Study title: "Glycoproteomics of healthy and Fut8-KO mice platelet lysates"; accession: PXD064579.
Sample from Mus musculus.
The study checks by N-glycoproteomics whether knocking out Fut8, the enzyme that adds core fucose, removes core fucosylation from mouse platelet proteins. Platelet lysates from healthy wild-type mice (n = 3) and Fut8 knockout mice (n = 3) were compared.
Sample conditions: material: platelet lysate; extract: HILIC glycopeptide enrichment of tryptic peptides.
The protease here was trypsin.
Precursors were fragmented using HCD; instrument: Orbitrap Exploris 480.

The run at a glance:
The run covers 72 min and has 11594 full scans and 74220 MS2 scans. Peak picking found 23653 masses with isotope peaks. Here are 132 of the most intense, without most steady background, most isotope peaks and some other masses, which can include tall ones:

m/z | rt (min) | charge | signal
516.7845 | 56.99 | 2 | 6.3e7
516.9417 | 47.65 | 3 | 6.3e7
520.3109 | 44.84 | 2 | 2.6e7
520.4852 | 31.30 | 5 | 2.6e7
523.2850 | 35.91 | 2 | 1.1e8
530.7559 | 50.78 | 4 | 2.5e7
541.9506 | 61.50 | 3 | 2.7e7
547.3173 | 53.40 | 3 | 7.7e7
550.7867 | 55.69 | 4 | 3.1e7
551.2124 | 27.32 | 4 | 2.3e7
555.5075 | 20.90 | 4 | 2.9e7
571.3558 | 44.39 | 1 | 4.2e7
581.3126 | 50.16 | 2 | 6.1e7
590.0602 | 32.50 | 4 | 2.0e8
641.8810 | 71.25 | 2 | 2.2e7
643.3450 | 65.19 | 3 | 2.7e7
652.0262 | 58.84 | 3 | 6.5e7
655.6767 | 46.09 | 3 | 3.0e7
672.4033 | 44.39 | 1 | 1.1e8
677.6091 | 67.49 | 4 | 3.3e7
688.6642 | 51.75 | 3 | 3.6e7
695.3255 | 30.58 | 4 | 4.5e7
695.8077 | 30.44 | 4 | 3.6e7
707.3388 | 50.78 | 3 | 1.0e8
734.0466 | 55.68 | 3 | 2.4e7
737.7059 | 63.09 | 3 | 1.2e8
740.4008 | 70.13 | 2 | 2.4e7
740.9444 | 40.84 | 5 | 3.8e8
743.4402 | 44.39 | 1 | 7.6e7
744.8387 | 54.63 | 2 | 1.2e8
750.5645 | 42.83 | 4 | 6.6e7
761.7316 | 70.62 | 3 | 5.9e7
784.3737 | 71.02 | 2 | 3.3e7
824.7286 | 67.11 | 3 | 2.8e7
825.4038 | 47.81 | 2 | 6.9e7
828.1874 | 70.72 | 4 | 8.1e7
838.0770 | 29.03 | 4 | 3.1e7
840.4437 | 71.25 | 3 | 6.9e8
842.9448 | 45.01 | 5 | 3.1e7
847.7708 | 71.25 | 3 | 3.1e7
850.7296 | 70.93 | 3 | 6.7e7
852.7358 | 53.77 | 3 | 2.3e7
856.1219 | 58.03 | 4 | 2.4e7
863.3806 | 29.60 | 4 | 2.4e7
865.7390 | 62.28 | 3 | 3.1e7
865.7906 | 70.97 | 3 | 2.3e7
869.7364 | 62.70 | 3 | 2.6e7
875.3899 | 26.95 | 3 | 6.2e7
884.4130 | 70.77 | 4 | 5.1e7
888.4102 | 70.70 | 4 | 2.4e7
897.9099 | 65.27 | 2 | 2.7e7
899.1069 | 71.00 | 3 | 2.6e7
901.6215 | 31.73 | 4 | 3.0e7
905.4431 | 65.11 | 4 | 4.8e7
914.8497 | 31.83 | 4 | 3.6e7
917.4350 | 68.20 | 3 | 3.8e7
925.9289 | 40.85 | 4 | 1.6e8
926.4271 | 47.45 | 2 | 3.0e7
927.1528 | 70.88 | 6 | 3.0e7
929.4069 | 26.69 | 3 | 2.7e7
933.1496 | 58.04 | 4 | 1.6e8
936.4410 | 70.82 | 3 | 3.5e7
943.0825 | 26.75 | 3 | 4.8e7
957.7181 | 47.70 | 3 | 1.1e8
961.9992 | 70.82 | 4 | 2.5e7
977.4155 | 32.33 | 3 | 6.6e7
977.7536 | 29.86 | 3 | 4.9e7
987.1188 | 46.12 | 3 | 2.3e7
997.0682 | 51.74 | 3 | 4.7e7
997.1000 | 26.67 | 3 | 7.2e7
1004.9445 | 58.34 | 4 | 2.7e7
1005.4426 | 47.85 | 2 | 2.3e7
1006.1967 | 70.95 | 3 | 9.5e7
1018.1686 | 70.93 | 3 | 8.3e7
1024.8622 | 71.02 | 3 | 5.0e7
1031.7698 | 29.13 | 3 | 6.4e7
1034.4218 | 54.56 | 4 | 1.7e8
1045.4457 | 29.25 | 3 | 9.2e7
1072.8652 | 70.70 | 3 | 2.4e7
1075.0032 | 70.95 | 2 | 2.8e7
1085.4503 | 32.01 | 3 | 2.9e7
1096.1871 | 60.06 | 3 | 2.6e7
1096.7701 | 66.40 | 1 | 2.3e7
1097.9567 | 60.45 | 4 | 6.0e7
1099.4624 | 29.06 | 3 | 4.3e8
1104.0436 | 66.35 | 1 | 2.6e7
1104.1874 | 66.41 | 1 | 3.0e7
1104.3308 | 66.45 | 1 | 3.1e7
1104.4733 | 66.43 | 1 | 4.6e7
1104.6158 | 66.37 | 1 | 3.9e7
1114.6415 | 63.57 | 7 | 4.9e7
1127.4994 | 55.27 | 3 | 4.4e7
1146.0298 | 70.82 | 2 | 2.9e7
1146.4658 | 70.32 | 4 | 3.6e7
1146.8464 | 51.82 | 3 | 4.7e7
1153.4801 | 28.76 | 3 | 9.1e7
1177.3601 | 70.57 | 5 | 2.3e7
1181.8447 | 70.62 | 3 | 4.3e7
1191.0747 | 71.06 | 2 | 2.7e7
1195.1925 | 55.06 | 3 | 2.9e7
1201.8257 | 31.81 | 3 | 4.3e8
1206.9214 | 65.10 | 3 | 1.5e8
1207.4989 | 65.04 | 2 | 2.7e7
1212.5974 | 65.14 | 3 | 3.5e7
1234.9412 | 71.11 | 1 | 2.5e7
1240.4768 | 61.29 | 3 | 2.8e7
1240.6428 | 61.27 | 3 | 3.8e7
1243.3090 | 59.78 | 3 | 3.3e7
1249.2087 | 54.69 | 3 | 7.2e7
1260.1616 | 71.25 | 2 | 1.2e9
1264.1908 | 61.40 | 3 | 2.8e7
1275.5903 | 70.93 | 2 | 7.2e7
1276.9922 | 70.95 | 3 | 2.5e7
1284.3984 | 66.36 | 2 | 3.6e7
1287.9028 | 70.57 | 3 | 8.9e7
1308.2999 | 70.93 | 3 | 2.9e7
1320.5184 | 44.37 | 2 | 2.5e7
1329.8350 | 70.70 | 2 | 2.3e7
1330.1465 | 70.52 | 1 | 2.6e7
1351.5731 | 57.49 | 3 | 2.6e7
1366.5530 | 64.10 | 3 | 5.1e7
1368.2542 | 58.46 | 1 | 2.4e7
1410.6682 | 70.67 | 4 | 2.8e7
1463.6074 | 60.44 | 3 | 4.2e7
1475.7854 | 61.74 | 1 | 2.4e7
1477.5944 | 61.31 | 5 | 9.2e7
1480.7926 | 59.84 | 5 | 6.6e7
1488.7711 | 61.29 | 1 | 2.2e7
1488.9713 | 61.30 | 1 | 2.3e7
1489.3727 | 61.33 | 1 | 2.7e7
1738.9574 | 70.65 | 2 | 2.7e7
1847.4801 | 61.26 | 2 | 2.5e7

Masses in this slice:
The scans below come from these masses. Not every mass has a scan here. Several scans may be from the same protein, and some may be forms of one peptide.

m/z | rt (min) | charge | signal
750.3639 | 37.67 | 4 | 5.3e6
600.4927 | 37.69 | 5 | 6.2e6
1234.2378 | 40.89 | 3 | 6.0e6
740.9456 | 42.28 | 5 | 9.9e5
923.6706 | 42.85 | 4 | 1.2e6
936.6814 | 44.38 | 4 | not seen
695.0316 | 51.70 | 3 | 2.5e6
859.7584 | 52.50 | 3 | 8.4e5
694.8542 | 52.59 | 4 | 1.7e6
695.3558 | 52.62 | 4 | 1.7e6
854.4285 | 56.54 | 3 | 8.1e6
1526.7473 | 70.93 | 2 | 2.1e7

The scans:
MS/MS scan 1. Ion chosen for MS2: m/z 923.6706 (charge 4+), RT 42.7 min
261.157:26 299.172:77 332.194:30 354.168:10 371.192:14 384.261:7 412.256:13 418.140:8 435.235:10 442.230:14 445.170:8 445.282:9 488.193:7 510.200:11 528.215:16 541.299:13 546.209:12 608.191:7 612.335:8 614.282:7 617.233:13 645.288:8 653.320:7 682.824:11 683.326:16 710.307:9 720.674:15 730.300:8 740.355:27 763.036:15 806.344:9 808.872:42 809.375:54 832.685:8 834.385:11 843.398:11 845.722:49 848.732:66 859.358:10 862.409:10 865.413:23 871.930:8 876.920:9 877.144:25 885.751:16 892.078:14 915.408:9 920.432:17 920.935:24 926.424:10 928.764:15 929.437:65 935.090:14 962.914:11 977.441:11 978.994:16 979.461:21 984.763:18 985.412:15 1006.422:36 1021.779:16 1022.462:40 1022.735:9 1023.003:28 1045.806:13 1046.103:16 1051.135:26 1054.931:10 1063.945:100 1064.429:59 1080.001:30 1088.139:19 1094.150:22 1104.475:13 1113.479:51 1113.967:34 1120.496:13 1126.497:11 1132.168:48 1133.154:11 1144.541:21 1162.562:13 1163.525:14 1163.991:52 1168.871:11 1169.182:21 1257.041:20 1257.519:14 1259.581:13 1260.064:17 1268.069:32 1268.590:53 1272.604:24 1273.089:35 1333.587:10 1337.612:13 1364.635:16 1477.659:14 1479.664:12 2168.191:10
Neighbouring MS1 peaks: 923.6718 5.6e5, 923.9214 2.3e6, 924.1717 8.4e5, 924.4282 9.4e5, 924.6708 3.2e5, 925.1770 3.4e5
Possible identities:
1. VAQLEAQC[+57.0215]QEPC[+47.9847]KDSVQIHDTTGKDC[+57.0215]QEIANK | 85%
2. other | 15%
Protein: Fibrinogen gamma chain (Fgg, Q8VCM7)
Peak assignments: {"261.157": "y2", "332.194": "y3", "445.282": "y4", "862.409": "y7", "977.441": "y8", "1162.562": "y10", "1364.635": "y12", "682.824": "y12(2+)", "1479.664": "y13", "740.355": "y13(2+)", "808.872": "y14(2+)", "865.413": "y15(2+)", "929.437": "y16(2+)", "978.994": "y17(2+)", "1080.001": "y19(2+)", "763.036": "y20(3+)", "1268.069": "y22(2+)", "845.722": "y22(3+)", "984.763": "y25(3+)", "1051.135": "y27(3+)", "1094.150": "y28(3+)", "299.172": "b3", "412.256": "b4", "541.299": "b5", "612.335": "b6", "1144.541": "y10-H2O", "920.432": "y16-H2O(2+)", "920.935": "y16-NH3(2+)", "1259.581": "y22-NH3(2+)", "859.358": "b15-H2O(2+)", "1257.041": "b22-NH3(2+)", "384.261": "a4", "371.192": "internal QLE", "418.140": "internal C[+57.0215]QE", "442.230": "internal AQLE", "488.193": "internal AQC[+57.0215]Q", "683.326": "y12(2+) M+1", "809.375": "y14(2+) M+1"}

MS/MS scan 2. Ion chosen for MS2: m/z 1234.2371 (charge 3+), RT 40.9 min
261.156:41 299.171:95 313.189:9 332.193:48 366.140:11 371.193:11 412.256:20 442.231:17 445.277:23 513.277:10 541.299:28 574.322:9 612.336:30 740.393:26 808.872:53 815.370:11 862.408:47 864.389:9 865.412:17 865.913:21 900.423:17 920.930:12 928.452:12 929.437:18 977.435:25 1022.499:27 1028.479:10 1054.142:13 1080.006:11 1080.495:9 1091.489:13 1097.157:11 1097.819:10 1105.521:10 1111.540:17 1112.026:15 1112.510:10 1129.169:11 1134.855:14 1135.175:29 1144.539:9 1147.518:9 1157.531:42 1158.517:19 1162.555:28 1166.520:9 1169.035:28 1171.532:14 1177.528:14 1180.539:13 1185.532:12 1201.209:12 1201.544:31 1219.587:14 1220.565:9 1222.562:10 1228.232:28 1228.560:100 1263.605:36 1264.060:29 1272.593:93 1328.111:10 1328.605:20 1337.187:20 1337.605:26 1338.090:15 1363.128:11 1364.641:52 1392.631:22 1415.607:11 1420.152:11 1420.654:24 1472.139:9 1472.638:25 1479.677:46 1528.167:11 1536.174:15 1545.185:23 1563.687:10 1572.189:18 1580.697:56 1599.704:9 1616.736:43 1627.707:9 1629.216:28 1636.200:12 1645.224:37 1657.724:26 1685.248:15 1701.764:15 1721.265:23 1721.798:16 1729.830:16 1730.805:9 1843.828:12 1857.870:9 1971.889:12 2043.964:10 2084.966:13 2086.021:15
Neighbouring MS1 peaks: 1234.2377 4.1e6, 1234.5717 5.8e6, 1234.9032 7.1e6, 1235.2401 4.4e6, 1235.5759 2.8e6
Relative to scan 1, the neutral mass is about 9.04 Da heavier. The peaks in common include that scan's y8, y10, y12, y13, y14(2+), y15(2+), y16(2+) and y19(2+). Shifted by that mass, divided by the ion's charge: scan 1's y22(2+) to 1272.593.
Possible identities:
1. VAQLEAQC[+57.0215]QEPC[+57.0215]KDSVQIHDTTGKDC[+57.0215]QEIANK | 99%
Protein: Fibrinogen gamma chain (Fgg, Q8VCM7)
Peak assignments: {"261.156": "y2", "332.193": "y3", "445.277": "y4", "574.322": "y5", "862.408": "y7", "977.435": "y8", "1105.521": "y9", "1162.555": "y10", "1263.605": "y11", "1364.641": "y12", "1479.677": "y13", "1616.736": "y14", "808.872": "y14(2+)", "1729.830": "y15", "865.412": "y15(2+)", "1857.870": "y16", "929.437": "y16(2+)", "2043.964": "y18", "1022.499": "y18(2+)", "1080.006": "y19(2+)", "1272.593": "y22(2+)", "1545.185": "y26(2+)", "1580.697": "y27(2+)", "1645.224": "y28(2+)", "1701.764": "y29(2+)", "1134.855": "y29(3+)", "1201.209": "y31(3+)", "299.171": "b3", "412.256": "b4", "541.299": "b5", "612.336": "b6", "740.393": "b7", "900.423": "b8", "1028.479": "b9", "1157.531": "b10", "1657.724": "b14", "1843.828": "b16", "1971.889": "b17", "2084.966": "b18", "1111.540": "b19(2+)", "1169.035": "b20(2+)", "1420.152": "b25(2+)", "1685.248": "b29(2+)", "1144.539": "y10-H2O", "1599.704": "y14-NH3", "920.930": "y16-NH3(2+)", "1264.060": "y22-NH3(2+)", "1328.111": "y23-H2O(2+)", "1328.605": "y23-NH3(2+)", "1392.631": "y24-NH3(2+)", "1472.139": "y25-H2O(2+)", "1472.638": "y25-NH3(2+)", "1536.174": "y26-H2O(2+)", "1572.189": "y27-NH3(2+)", "1636.200": "y28-H2O(2+)", "1228.232": "precursor-H2O(3+)", "1228.560": "precursor-NH3(3+)", "313.189": "internal AQL", "371.193": "internal QLE", "442.231": "internal AQLE", "865.913": "y15(2+) M+1", "1201.544": "y31(3+) M+1", "1420.654": "b25(2+) M+1"}

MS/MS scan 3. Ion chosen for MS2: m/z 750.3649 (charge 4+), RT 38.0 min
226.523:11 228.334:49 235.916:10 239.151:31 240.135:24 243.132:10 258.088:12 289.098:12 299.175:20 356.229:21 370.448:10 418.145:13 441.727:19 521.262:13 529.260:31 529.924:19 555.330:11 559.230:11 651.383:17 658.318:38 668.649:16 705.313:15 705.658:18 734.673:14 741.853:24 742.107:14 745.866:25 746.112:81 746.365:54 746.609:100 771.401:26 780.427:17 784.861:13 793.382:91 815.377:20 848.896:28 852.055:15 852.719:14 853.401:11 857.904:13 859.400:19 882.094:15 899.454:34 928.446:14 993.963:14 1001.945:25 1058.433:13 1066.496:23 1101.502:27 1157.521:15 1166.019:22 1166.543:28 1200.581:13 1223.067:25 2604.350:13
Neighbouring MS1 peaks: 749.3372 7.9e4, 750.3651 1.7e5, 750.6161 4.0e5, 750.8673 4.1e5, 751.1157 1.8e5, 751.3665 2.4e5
Possible identities:
1. QKVAQLEAQC[+57.0215]QEPC[+57.0215]KDSVQIHDTTGK | 90%
Protein: Fibrinogen gamma chain (Fgg, Q8VCM7)
Peak assignments: {"521.262": "y5", "658.318": "y6", "771.401": "y7", "899.454": "y8", "1200.581": "y11", "793.382": "y14(2+)", "529.260": "y14(3+)", "857.904": "y15(2+)", "1001.945": "y17(2+)", "1101.502": "y19(2+)", "734.673": "y19(3+)", "1166.019": "y20(2+)", "815.377": "y21(3+)", "356.229": "b3", "555.330": "b5", "441.727": "y8-NH3(2+)", "784.861": "y14-NH3(2+)", "848.896": "y15-H2O(2+)", "1157.521": "y20-NH3(2+)", "239.151": "b2-H2O", "240.135": "b2-NH3", "651.383": "b6-NH3", "780.427": "b7-NH3", "745.866": "precursor-H2O(4+)", "746.112": "precursor-NH3(4+)", "243.132": "internal LE", "289.098": "internal QC[+57.0215]", "746.365": "precursor-NH3(4+) M+1"}

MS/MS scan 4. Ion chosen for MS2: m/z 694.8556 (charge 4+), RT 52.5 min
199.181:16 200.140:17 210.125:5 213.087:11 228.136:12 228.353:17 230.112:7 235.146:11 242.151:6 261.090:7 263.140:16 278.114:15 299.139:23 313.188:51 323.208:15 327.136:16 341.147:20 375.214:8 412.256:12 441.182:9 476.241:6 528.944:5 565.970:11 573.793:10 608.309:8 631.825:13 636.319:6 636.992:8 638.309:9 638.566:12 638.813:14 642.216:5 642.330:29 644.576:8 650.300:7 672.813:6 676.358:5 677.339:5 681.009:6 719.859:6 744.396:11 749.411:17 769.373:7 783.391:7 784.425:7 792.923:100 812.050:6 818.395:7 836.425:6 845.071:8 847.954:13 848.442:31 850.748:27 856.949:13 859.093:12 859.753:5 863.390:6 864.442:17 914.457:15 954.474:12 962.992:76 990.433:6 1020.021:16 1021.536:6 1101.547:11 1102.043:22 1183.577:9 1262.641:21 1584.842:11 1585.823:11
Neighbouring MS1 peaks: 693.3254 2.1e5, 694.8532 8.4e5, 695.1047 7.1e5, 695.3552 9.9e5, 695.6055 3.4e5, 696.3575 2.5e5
Possible identities:
1. AIQVYYNPDQPPKPGMIDSATQKSK | 99%
Protein: Fibrinogen gamma chain (Fgg, Q8VCM7)
Peak assignments: {"749.411": "y7", "375.214": "y7(2+)", "864.442": "y8", "1262.641": "y12", "631.825": "y12(2+)", "744.396": "y14(2+)", "1584.842": "y15", "792.923": "y15(2+)", "528.944": "y15(3+)", "856.949": "y16(2+)", "914.457": "y17(2+)", "962.992": "y18(2+)", "642.330": "y18(3+)", "1020.021": "y19(2+)", "1101.547": "y20(2+)", "313.188": "b3", "412.256": "b4", "847.954": "y16-H2O(2+)", "954.474": "y18-NH3(2+)", "200.140": "internal QV-CO", "213.087": "internal PD", "228.136": "internal QV", "230.112": "internal TQ", "235.146": "internal VY-CO", "242.151": "internal IQ", "263.140": "internal VY", "278.114": "internal YN", "299.139": "internal YY-CO", "323.208": "internal PPK", "327.136": "internal YY", "341.147": "internal PDQ", "1102.043": "y20(2+) M+1"}

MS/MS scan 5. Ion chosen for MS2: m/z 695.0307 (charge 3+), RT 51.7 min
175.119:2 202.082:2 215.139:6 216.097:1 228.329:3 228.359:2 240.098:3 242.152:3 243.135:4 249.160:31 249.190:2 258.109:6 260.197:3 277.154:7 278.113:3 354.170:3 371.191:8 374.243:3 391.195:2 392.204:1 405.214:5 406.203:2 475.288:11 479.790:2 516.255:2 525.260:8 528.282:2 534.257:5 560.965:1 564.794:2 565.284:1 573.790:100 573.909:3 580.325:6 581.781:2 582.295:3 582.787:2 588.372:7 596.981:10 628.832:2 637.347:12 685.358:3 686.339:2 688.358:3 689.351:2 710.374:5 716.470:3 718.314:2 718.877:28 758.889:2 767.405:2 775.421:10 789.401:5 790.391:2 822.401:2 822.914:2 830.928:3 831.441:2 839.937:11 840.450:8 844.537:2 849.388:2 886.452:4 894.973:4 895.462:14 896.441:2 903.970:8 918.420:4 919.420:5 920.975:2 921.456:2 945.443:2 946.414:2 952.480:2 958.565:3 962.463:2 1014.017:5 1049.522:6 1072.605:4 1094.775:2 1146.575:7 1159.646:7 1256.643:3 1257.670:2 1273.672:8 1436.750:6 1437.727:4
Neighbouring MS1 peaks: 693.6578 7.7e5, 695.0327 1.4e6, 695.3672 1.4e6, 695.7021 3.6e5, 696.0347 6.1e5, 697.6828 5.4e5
Possible identities:
1. YLQEIYNSNNQKITNLK | 99%
Protein: Fibrinogen gamma chain (Fgg, Q8VCM7)
Peak assignments: {"260.197": "y2", "374.243": "y3", "475.288": "y4", "588.372": "y5", "716.470": "y6", "958.565": "y8", "479.790": "y8(2+)", "1072.605": "y9", "1159.646": "y10", "580.325": "y10(2+)", "1273.672": "y11", "637.347": "y11(2+)", "1436.750": "y12", "718.877": "y12(2+)", "775.421": "y13(2+)", "839.937": "y14(2+)", "903.970": "y15(2+)", "277.154": "b2", "405.214": "b3", "534.257": "b4", "628.832": "y11-NH3(2+)", "710.374": "y12-NH3(2+)", "830.928": "y14-H2O(2+)", "894.973": "y15-H2O(2+)", "895.462": "y15-NH3(2+)", "249.160": "a2", "689.351": "precursor-NH3(3+)", "202.082": "internal NS", "215.139": "internal IT", "216.097": "internal TN", "240.098": "internal QE-H2O", "242.152": "internal LQ", "243.135": "internal EI", "258.109": "internal QE", "278.113": "internal YN", "371.191": "internal LQE", "391.195": "internal IYN"}

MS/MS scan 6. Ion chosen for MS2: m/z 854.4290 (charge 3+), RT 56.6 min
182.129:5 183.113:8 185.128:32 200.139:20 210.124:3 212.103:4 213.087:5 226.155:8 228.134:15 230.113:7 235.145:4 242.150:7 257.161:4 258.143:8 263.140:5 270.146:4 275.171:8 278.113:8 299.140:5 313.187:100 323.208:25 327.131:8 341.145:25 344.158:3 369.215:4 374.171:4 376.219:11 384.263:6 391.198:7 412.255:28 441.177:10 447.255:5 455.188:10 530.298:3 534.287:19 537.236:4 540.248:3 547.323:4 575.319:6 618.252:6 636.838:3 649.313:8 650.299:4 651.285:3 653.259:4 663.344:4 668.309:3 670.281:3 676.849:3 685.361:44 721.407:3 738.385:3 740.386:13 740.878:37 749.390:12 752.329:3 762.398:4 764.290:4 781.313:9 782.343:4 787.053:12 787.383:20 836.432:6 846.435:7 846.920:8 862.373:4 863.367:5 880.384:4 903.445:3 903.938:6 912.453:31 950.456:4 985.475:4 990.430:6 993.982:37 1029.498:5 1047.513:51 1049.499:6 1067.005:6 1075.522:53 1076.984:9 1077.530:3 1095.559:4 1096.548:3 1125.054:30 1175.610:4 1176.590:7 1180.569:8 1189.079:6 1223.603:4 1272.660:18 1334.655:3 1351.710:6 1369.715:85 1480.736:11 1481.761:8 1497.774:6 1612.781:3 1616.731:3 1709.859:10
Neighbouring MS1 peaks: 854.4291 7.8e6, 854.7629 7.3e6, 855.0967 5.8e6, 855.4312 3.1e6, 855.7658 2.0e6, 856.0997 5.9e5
Against scan 4, the neutral mass is about 215.13 Da lighter. Recurring here: scan 4's b3 and b4. Shifted by that mass, divided by the ion's charge: scan 4's y7 to 534.287 (y5 here), y8 to 649.313 (y6 here), y12 to 1047.513 (y10 here), y14(2+) to 636.838 (y12(2+) here), y15 to 1369.715 (y13 here).
Possible identities:
1. AIQVYYNPDQPPKPGMIDSATQK | 99%
Protein: Fibrinogen gamma chain (Fgg, Q8VCM7)
Peak assignments: {"275.171": "y2", "376.219": "y3", "447.255": "y4", "534.287": "y5", "649.313": "y6", "762.398": "y7", "950.456": "y9", "1047.513": "y10", "1175.610": "y11", "1272.660": "y12", "636.838": "y12(2+)", "1369.715": "y13", "685.361": "y13(2+)", "1497.774": "y14", "749.390": "y14(2+)", "1709.859": "y16", "912.453": "y17(2+)", "993.982": "y18(2+)", "1075.522": "y19(2+)", "1125.054": "y20(2+)", "1189.079": "y21(2+)", "185.128": "b2", "313.187": "b3", "412.255": "b4", "575.319": "b5", "738.385": "b6", "257.161": "y2-H2O", "258.143": "y2-NH3", "1029.498": "y10-H2O", "1351.710": "y13-H2O", "676.849": "y13-NH3(2+)", "1480.736": "y14-NH3", "740.386": "y14-H2O(2+)", "740.878": "y14-NH3(2+)", "846.920": "y16-NH3(2+)", "903.445": "y17-H2O(2+)", "903.938": "y17-NH3(2+)", "985.475": "y18-NH3(2+)", "1067.005": "y19-NH3(2+)", "1180.569": "y21-NH3(2+)", "1049.499": "b19-NH3(2+)", "384.263": "a4", "547.323": "a5", "200.139": "internal QV-CO", "212.103": "internal NP", "213.087": "internal PD", "226.155": "internal PK", "228.134": "internal QV", "230.113": "internal TQ", "235.145": "internal VY-CO", "242.150": "internal IQ", "263.140": "internal VY", "278.113": "internal YN", "323.208": "internal PPK", "327.131": "internal NPD", "341.145": "internal PDQ", "391.198": "internal QVY", "441.177": "internal YYN", "455.188": "internal NPDQ", "540.248": "internal VYYN", "663.344": "internal PDQPPK"}

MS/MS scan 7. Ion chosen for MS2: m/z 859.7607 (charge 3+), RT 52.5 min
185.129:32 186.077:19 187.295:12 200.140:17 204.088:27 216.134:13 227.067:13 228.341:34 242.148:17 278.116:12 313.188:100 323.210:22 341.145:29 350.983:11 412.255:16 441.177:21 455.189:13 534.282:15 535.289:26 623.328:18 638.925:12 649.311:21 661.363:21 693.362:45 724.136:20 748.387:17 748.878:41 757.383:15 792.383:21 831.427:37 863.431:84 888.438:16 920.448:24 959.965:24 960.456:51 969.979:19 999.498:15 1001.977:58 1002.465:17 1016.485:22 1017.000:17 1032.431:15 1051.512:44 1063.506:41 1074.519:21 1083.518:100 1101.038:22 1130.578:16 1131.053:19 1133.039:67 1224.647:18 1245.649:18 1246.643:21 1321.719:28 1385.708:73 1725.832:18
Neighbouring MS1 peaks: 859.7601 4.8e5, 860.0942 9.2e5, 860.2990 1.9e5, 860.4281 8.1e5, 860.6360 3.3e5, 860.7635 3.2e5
Compared with scan 6, this peptide measures about 16.00 Da heavier. Shared peaks include scan 6's b2, b3, b4, y5 and y6. Moved by the same mass, divided by the ion's charge: scan 6's y10 to 1063.506, y13 to 1385.708, y13(2+) to 693.362, y14(2+) to 757.383, y16 to 1725.832.
Possible identities:
1. AIQVYYNPDQPPKPGM[+15.9949]IDSATQK | 98%
Protein: Fibrinogen gamma chain (Fgg, Q8VCM7)
Peak assignments: {"534.282": "y5", "649.311": "y6", "1063.506": "y10", "1385.708": "y13", "693.362": "y13(2+)", "757.383": "y14(2+)", "1725.832": "y16", "863.431": "y16(2+)", "920.448": "y17(2+)", "1001.977": "y18(2+)", "1083.518": "y19(2+)", "1133.039": "y20(2+)", "185.129": "b2", "313.188": "b3", "412.255": "b4", "748.387": "y14-H2O(2+)", "831.427": "y16-CH4SO(2+)", "969.979": "y18-CH4SO(2+)", "1051.512": "y19-CH4SO(2+)", "1074.519": "y19-H2O(2+)", "748.878": "b13-H2O(2+)", "242.148": "internal IQ", "323.210": "internal PPK", "341.145": "internal PDQ", "441.177": "internal YYN", "455.189": "internal NPDQ"}

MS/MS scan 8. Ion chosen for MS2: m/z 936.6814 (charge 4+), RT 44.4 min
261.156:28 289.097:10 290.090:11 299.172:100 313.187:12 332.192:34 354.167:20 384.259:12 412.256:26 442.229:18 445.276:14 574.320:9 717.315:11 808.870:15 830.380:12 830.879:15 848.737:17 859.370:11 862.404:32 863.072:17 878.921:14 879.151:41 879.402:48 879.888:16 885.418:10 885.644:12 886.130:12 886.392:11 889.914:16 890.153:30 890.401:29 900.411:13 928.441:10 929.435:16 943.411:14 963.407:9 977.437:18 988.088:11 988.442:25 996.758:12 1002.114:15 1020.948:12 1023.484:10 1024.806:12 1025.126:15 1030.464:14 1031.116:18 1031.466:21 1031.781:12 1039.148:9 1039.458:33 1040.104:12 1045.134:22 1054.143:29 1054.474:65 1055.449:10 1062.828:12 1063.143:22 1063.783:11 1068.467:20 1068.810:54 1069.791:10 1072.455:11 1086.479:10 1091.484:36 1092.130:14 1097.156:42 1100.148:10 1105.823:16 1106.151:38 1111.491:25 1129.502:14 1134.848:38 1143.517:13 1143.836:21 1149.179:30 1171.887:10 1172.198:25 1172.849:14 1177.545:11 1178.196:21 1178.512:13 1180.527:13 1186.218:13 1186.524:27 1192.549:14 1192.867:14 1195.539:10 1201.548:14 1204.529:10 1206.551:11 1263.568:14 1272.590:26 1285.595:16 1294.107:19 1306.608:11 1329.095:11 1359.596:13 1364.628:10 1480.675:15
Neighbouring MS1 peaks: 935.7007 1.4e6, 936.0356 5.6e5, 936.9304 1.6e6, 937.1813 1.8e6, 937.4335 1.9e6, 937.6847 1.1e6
Possible identities: no confident match

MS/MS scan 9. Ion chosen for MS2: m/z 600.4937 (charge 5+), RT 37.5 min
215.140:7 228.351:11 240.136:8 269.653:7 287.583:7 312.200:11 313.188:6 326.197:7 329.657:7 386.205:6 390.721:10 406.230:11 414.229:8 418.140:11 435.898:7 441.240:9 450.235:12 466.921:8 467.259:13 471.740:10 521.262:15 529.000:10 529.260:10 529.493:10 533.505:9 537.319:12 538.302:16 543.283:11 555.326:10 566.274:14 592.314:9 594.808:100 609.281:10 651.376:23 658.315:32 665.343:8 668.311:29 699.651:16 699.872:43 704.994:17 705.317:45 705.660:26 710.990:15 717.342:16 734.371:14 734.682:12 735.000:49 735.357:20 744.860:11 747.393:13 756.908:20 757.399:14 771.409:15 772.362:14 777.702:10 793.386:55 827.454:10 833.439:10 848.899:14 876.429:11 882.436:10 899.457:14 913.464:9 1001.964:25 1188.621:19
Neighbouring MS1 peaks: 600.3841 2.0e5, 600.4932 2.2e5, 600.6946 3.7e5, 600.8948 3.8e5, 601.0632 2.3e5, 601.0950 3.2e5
The same neutral mass as scan 3, in a different charge state. The peaks in common include scan 3's y5, y6, y7, y8, y14(2+), y14(3+), y17(2+) and y19(3+).
Possible identities:
1. QKVAQLEAQC[+57.0215]QEPC[+57.0215]KDSVQIHDTTGK | 90%
Protein: Fibrinogen gamma chain (Fgg, Q8VCM7)
Peak assignments: {"406.230": "y4", "521.262": "y5", "658.315": "y6", "329.657": "y6(2+)", "771.409": "y7", "386.205": "y7(2+)", "899.457": "y8", "450.235": "y8(2+)", "543.283": "y10(2+)", "744.860": "y13(2+)", "793.386": "y14(2+)", "529.260": "y14(3+)", "1001.964": "y17(2+)", "668.311": "y17(3+)", "710.990": "y18(3+)", "734.682": "y19(3+)", "555.326": "b5", "882.436": "y8-NH3", "848.899": "y15-H2O(2+)", "240.136": "b2-NH3", "537.319": "b5-H2O", "538.302": "b5-NH3", "269.653": "b5-NH3(2+)", "651.376": "b6-NH3", "326.197": "b6-NH3(2+)", "390.721": "b7-NH3(2+)", "313.188": "internal AQL", "418.140": "internal C[+57.0215]QE"}

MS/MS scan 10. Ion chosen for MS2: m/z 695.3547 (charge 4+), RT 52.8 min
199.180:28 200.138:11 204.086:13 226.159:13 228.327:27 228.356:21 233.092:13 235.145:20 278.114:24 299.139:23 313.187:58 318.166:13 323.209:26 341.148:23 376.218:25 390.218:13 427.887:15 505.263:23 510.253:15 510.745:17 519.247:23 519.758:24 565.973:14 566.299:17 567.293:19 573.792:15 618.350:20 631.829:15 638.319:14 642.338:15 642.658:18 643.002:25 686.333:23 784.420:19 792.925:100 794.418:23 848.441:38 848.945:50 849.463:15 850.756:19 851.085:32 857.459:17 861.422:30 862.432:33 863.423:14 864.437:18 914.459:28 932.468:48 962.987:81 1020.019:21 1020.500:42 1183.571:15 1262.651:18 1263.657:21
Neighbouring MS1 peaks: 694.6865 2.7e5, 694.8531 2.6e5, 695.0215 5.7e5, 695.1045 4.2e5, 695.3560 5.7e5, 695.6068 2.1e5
Possible identities:
1. AIQVYYNPDQPPKPGMIDSATQKSK picked at isotope +2 | 80%
2. AIQVYYN[+0.9840]PDQPPKPGMIDSATQKSK picked at isotope +1 | 10%
Protein: Fibrinogen gamma chain (Fgg, Q8VCM7)
Peak assignments (best match): {"864.437": "y8", "1262.651": "y12", "631.829": "y12(2+)", "792.925": "y15(2+)", "914.459": "y17(2+)", "962.987": "y18(2+)", "642.338": "y18(3+)", "1020.019": "y19(2+)", "313.187": "b3", "848.441": "b23(3+)", "784.420": "y15-NH3(2+)", "932.468": "b8-NH3", "323.209": "internal PPK", "341.148": "internal PDQ", "1263.657": "y12 M+1"}

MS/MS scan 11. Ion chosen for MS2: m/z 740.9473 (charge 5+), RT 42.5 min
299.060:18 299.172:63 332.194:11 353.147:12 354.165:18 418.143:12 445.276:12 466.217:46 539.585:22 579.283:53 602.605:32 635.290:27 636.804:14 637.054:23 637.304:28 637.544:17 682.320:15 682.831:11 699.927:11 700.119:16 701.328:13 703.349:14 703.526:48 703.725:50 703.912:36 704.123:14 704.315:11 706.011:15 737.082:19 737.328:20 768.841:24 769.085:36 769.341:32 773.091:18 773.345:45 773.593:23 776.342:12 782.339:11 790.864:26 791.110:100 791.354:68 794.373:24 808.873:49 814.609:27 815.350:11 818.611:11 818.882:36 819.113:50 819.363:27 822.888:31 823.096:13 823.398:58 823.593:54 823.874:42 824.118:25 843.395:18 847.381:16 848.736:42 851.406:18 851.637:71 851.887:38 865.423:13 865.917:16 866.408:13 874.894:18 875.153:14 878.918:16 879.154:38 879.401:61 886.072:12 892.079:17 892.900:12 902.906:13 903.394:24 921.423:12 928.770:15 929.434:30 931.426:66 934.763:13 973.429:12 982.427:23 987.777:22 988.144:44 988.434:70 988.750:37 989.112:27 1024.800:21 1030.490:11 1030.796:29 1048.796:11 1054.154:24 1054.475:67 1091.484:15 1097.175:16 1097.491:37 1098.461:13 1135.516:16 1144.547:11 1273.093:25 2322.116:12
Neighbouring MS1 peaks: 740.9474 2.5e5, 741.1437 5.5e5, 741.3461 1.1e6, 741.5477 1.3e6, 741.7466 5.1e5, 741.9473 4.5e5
Same neutral mass as scan 2, at another charge, but 2 min later. Shared peaks include scan 2's b3, y3, y4, y14(2+), y15(2+) and y16(2+).
Possible identities:
1. VAQLEAQC[+57.0215]QEPC[+57.0215]KDSVQIHDTTGKDC[+57.0215]QEIANK | 90%
Protein: Fibrinogen gamma chain (Fgg, Q8VCM7)
Peak assignments: {"332.194": "y3", "445.276": "y4", "682.831": "y12(2+)", "808.873": "y14(2+)", "539.585": "y14(3+)", "865.423": "y15(2+)", "929.434": "y16(2+)", "848.736": "y22(3+)", "987.777": "y25(3+)", "1054.154": "y27(3+)", "1097.175": "y28(3+)", "299.172": "b3", "1144.547": "y10-H2O", "865.917": "y15(2+) M+1"}

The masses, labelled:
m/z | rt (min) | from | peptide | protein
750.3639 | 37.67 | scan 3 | QKVAQLEAQC[+57.0215]QEPC[+57.0215]KDSVQIHDTTGK | Fgg
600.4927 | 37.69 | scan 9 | QKVAQLEAQC[+57.0215]QEPC[+57.0215]KDSVQIHDTTGK | Fgg
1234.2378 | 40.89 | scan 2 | VAQLEAQC[+57.0215]QEPC[+57.0215]KDSVQIHDTTGKDC[+57.0215]QEIANK | Fgg
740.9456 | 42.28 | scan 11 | VAQLEAQC[+57.0215]QEPC[+57.0215]KDSVQIHDTTGKDC[+57.0215]QEIANK | Fgg
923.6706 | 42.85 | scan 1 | VAQLEAQC[+57.0215]QEPC[+47.9847]KDSVQIHDTTGKDC[+57.0215]QEIANK | Fgg
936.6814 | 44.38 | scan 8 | unknown | -
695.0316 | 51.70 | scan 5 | YLQEIYNSNNQKITNLK | Fgg
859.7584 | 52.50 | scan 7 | AIQVYYNPDQPPKPGM[+15.9949]IDSATQK | Fgg
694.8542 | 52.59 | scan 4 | AIQVYYNPDQPPKPGMIDSATQKSK | Fgg
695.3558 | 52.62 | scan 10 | AIQVYYNPDQPPKPGMIDSATQKSK picked at isotope +2 (uncertain) | Fgg
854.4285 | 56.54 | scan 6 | AIQVYYNPDQPPKPGMIDSATQK | Fgg
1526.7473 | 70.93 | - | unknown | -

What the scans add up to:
- Scans 1, 2, 3, 4, 5, 6, 7, 9, 10 and 11: 5 peptides of Fibrinogen gamma chain (Fgg, Q8VCM7). These scans cover residues 88-112 and 134-184 of its 436 residues.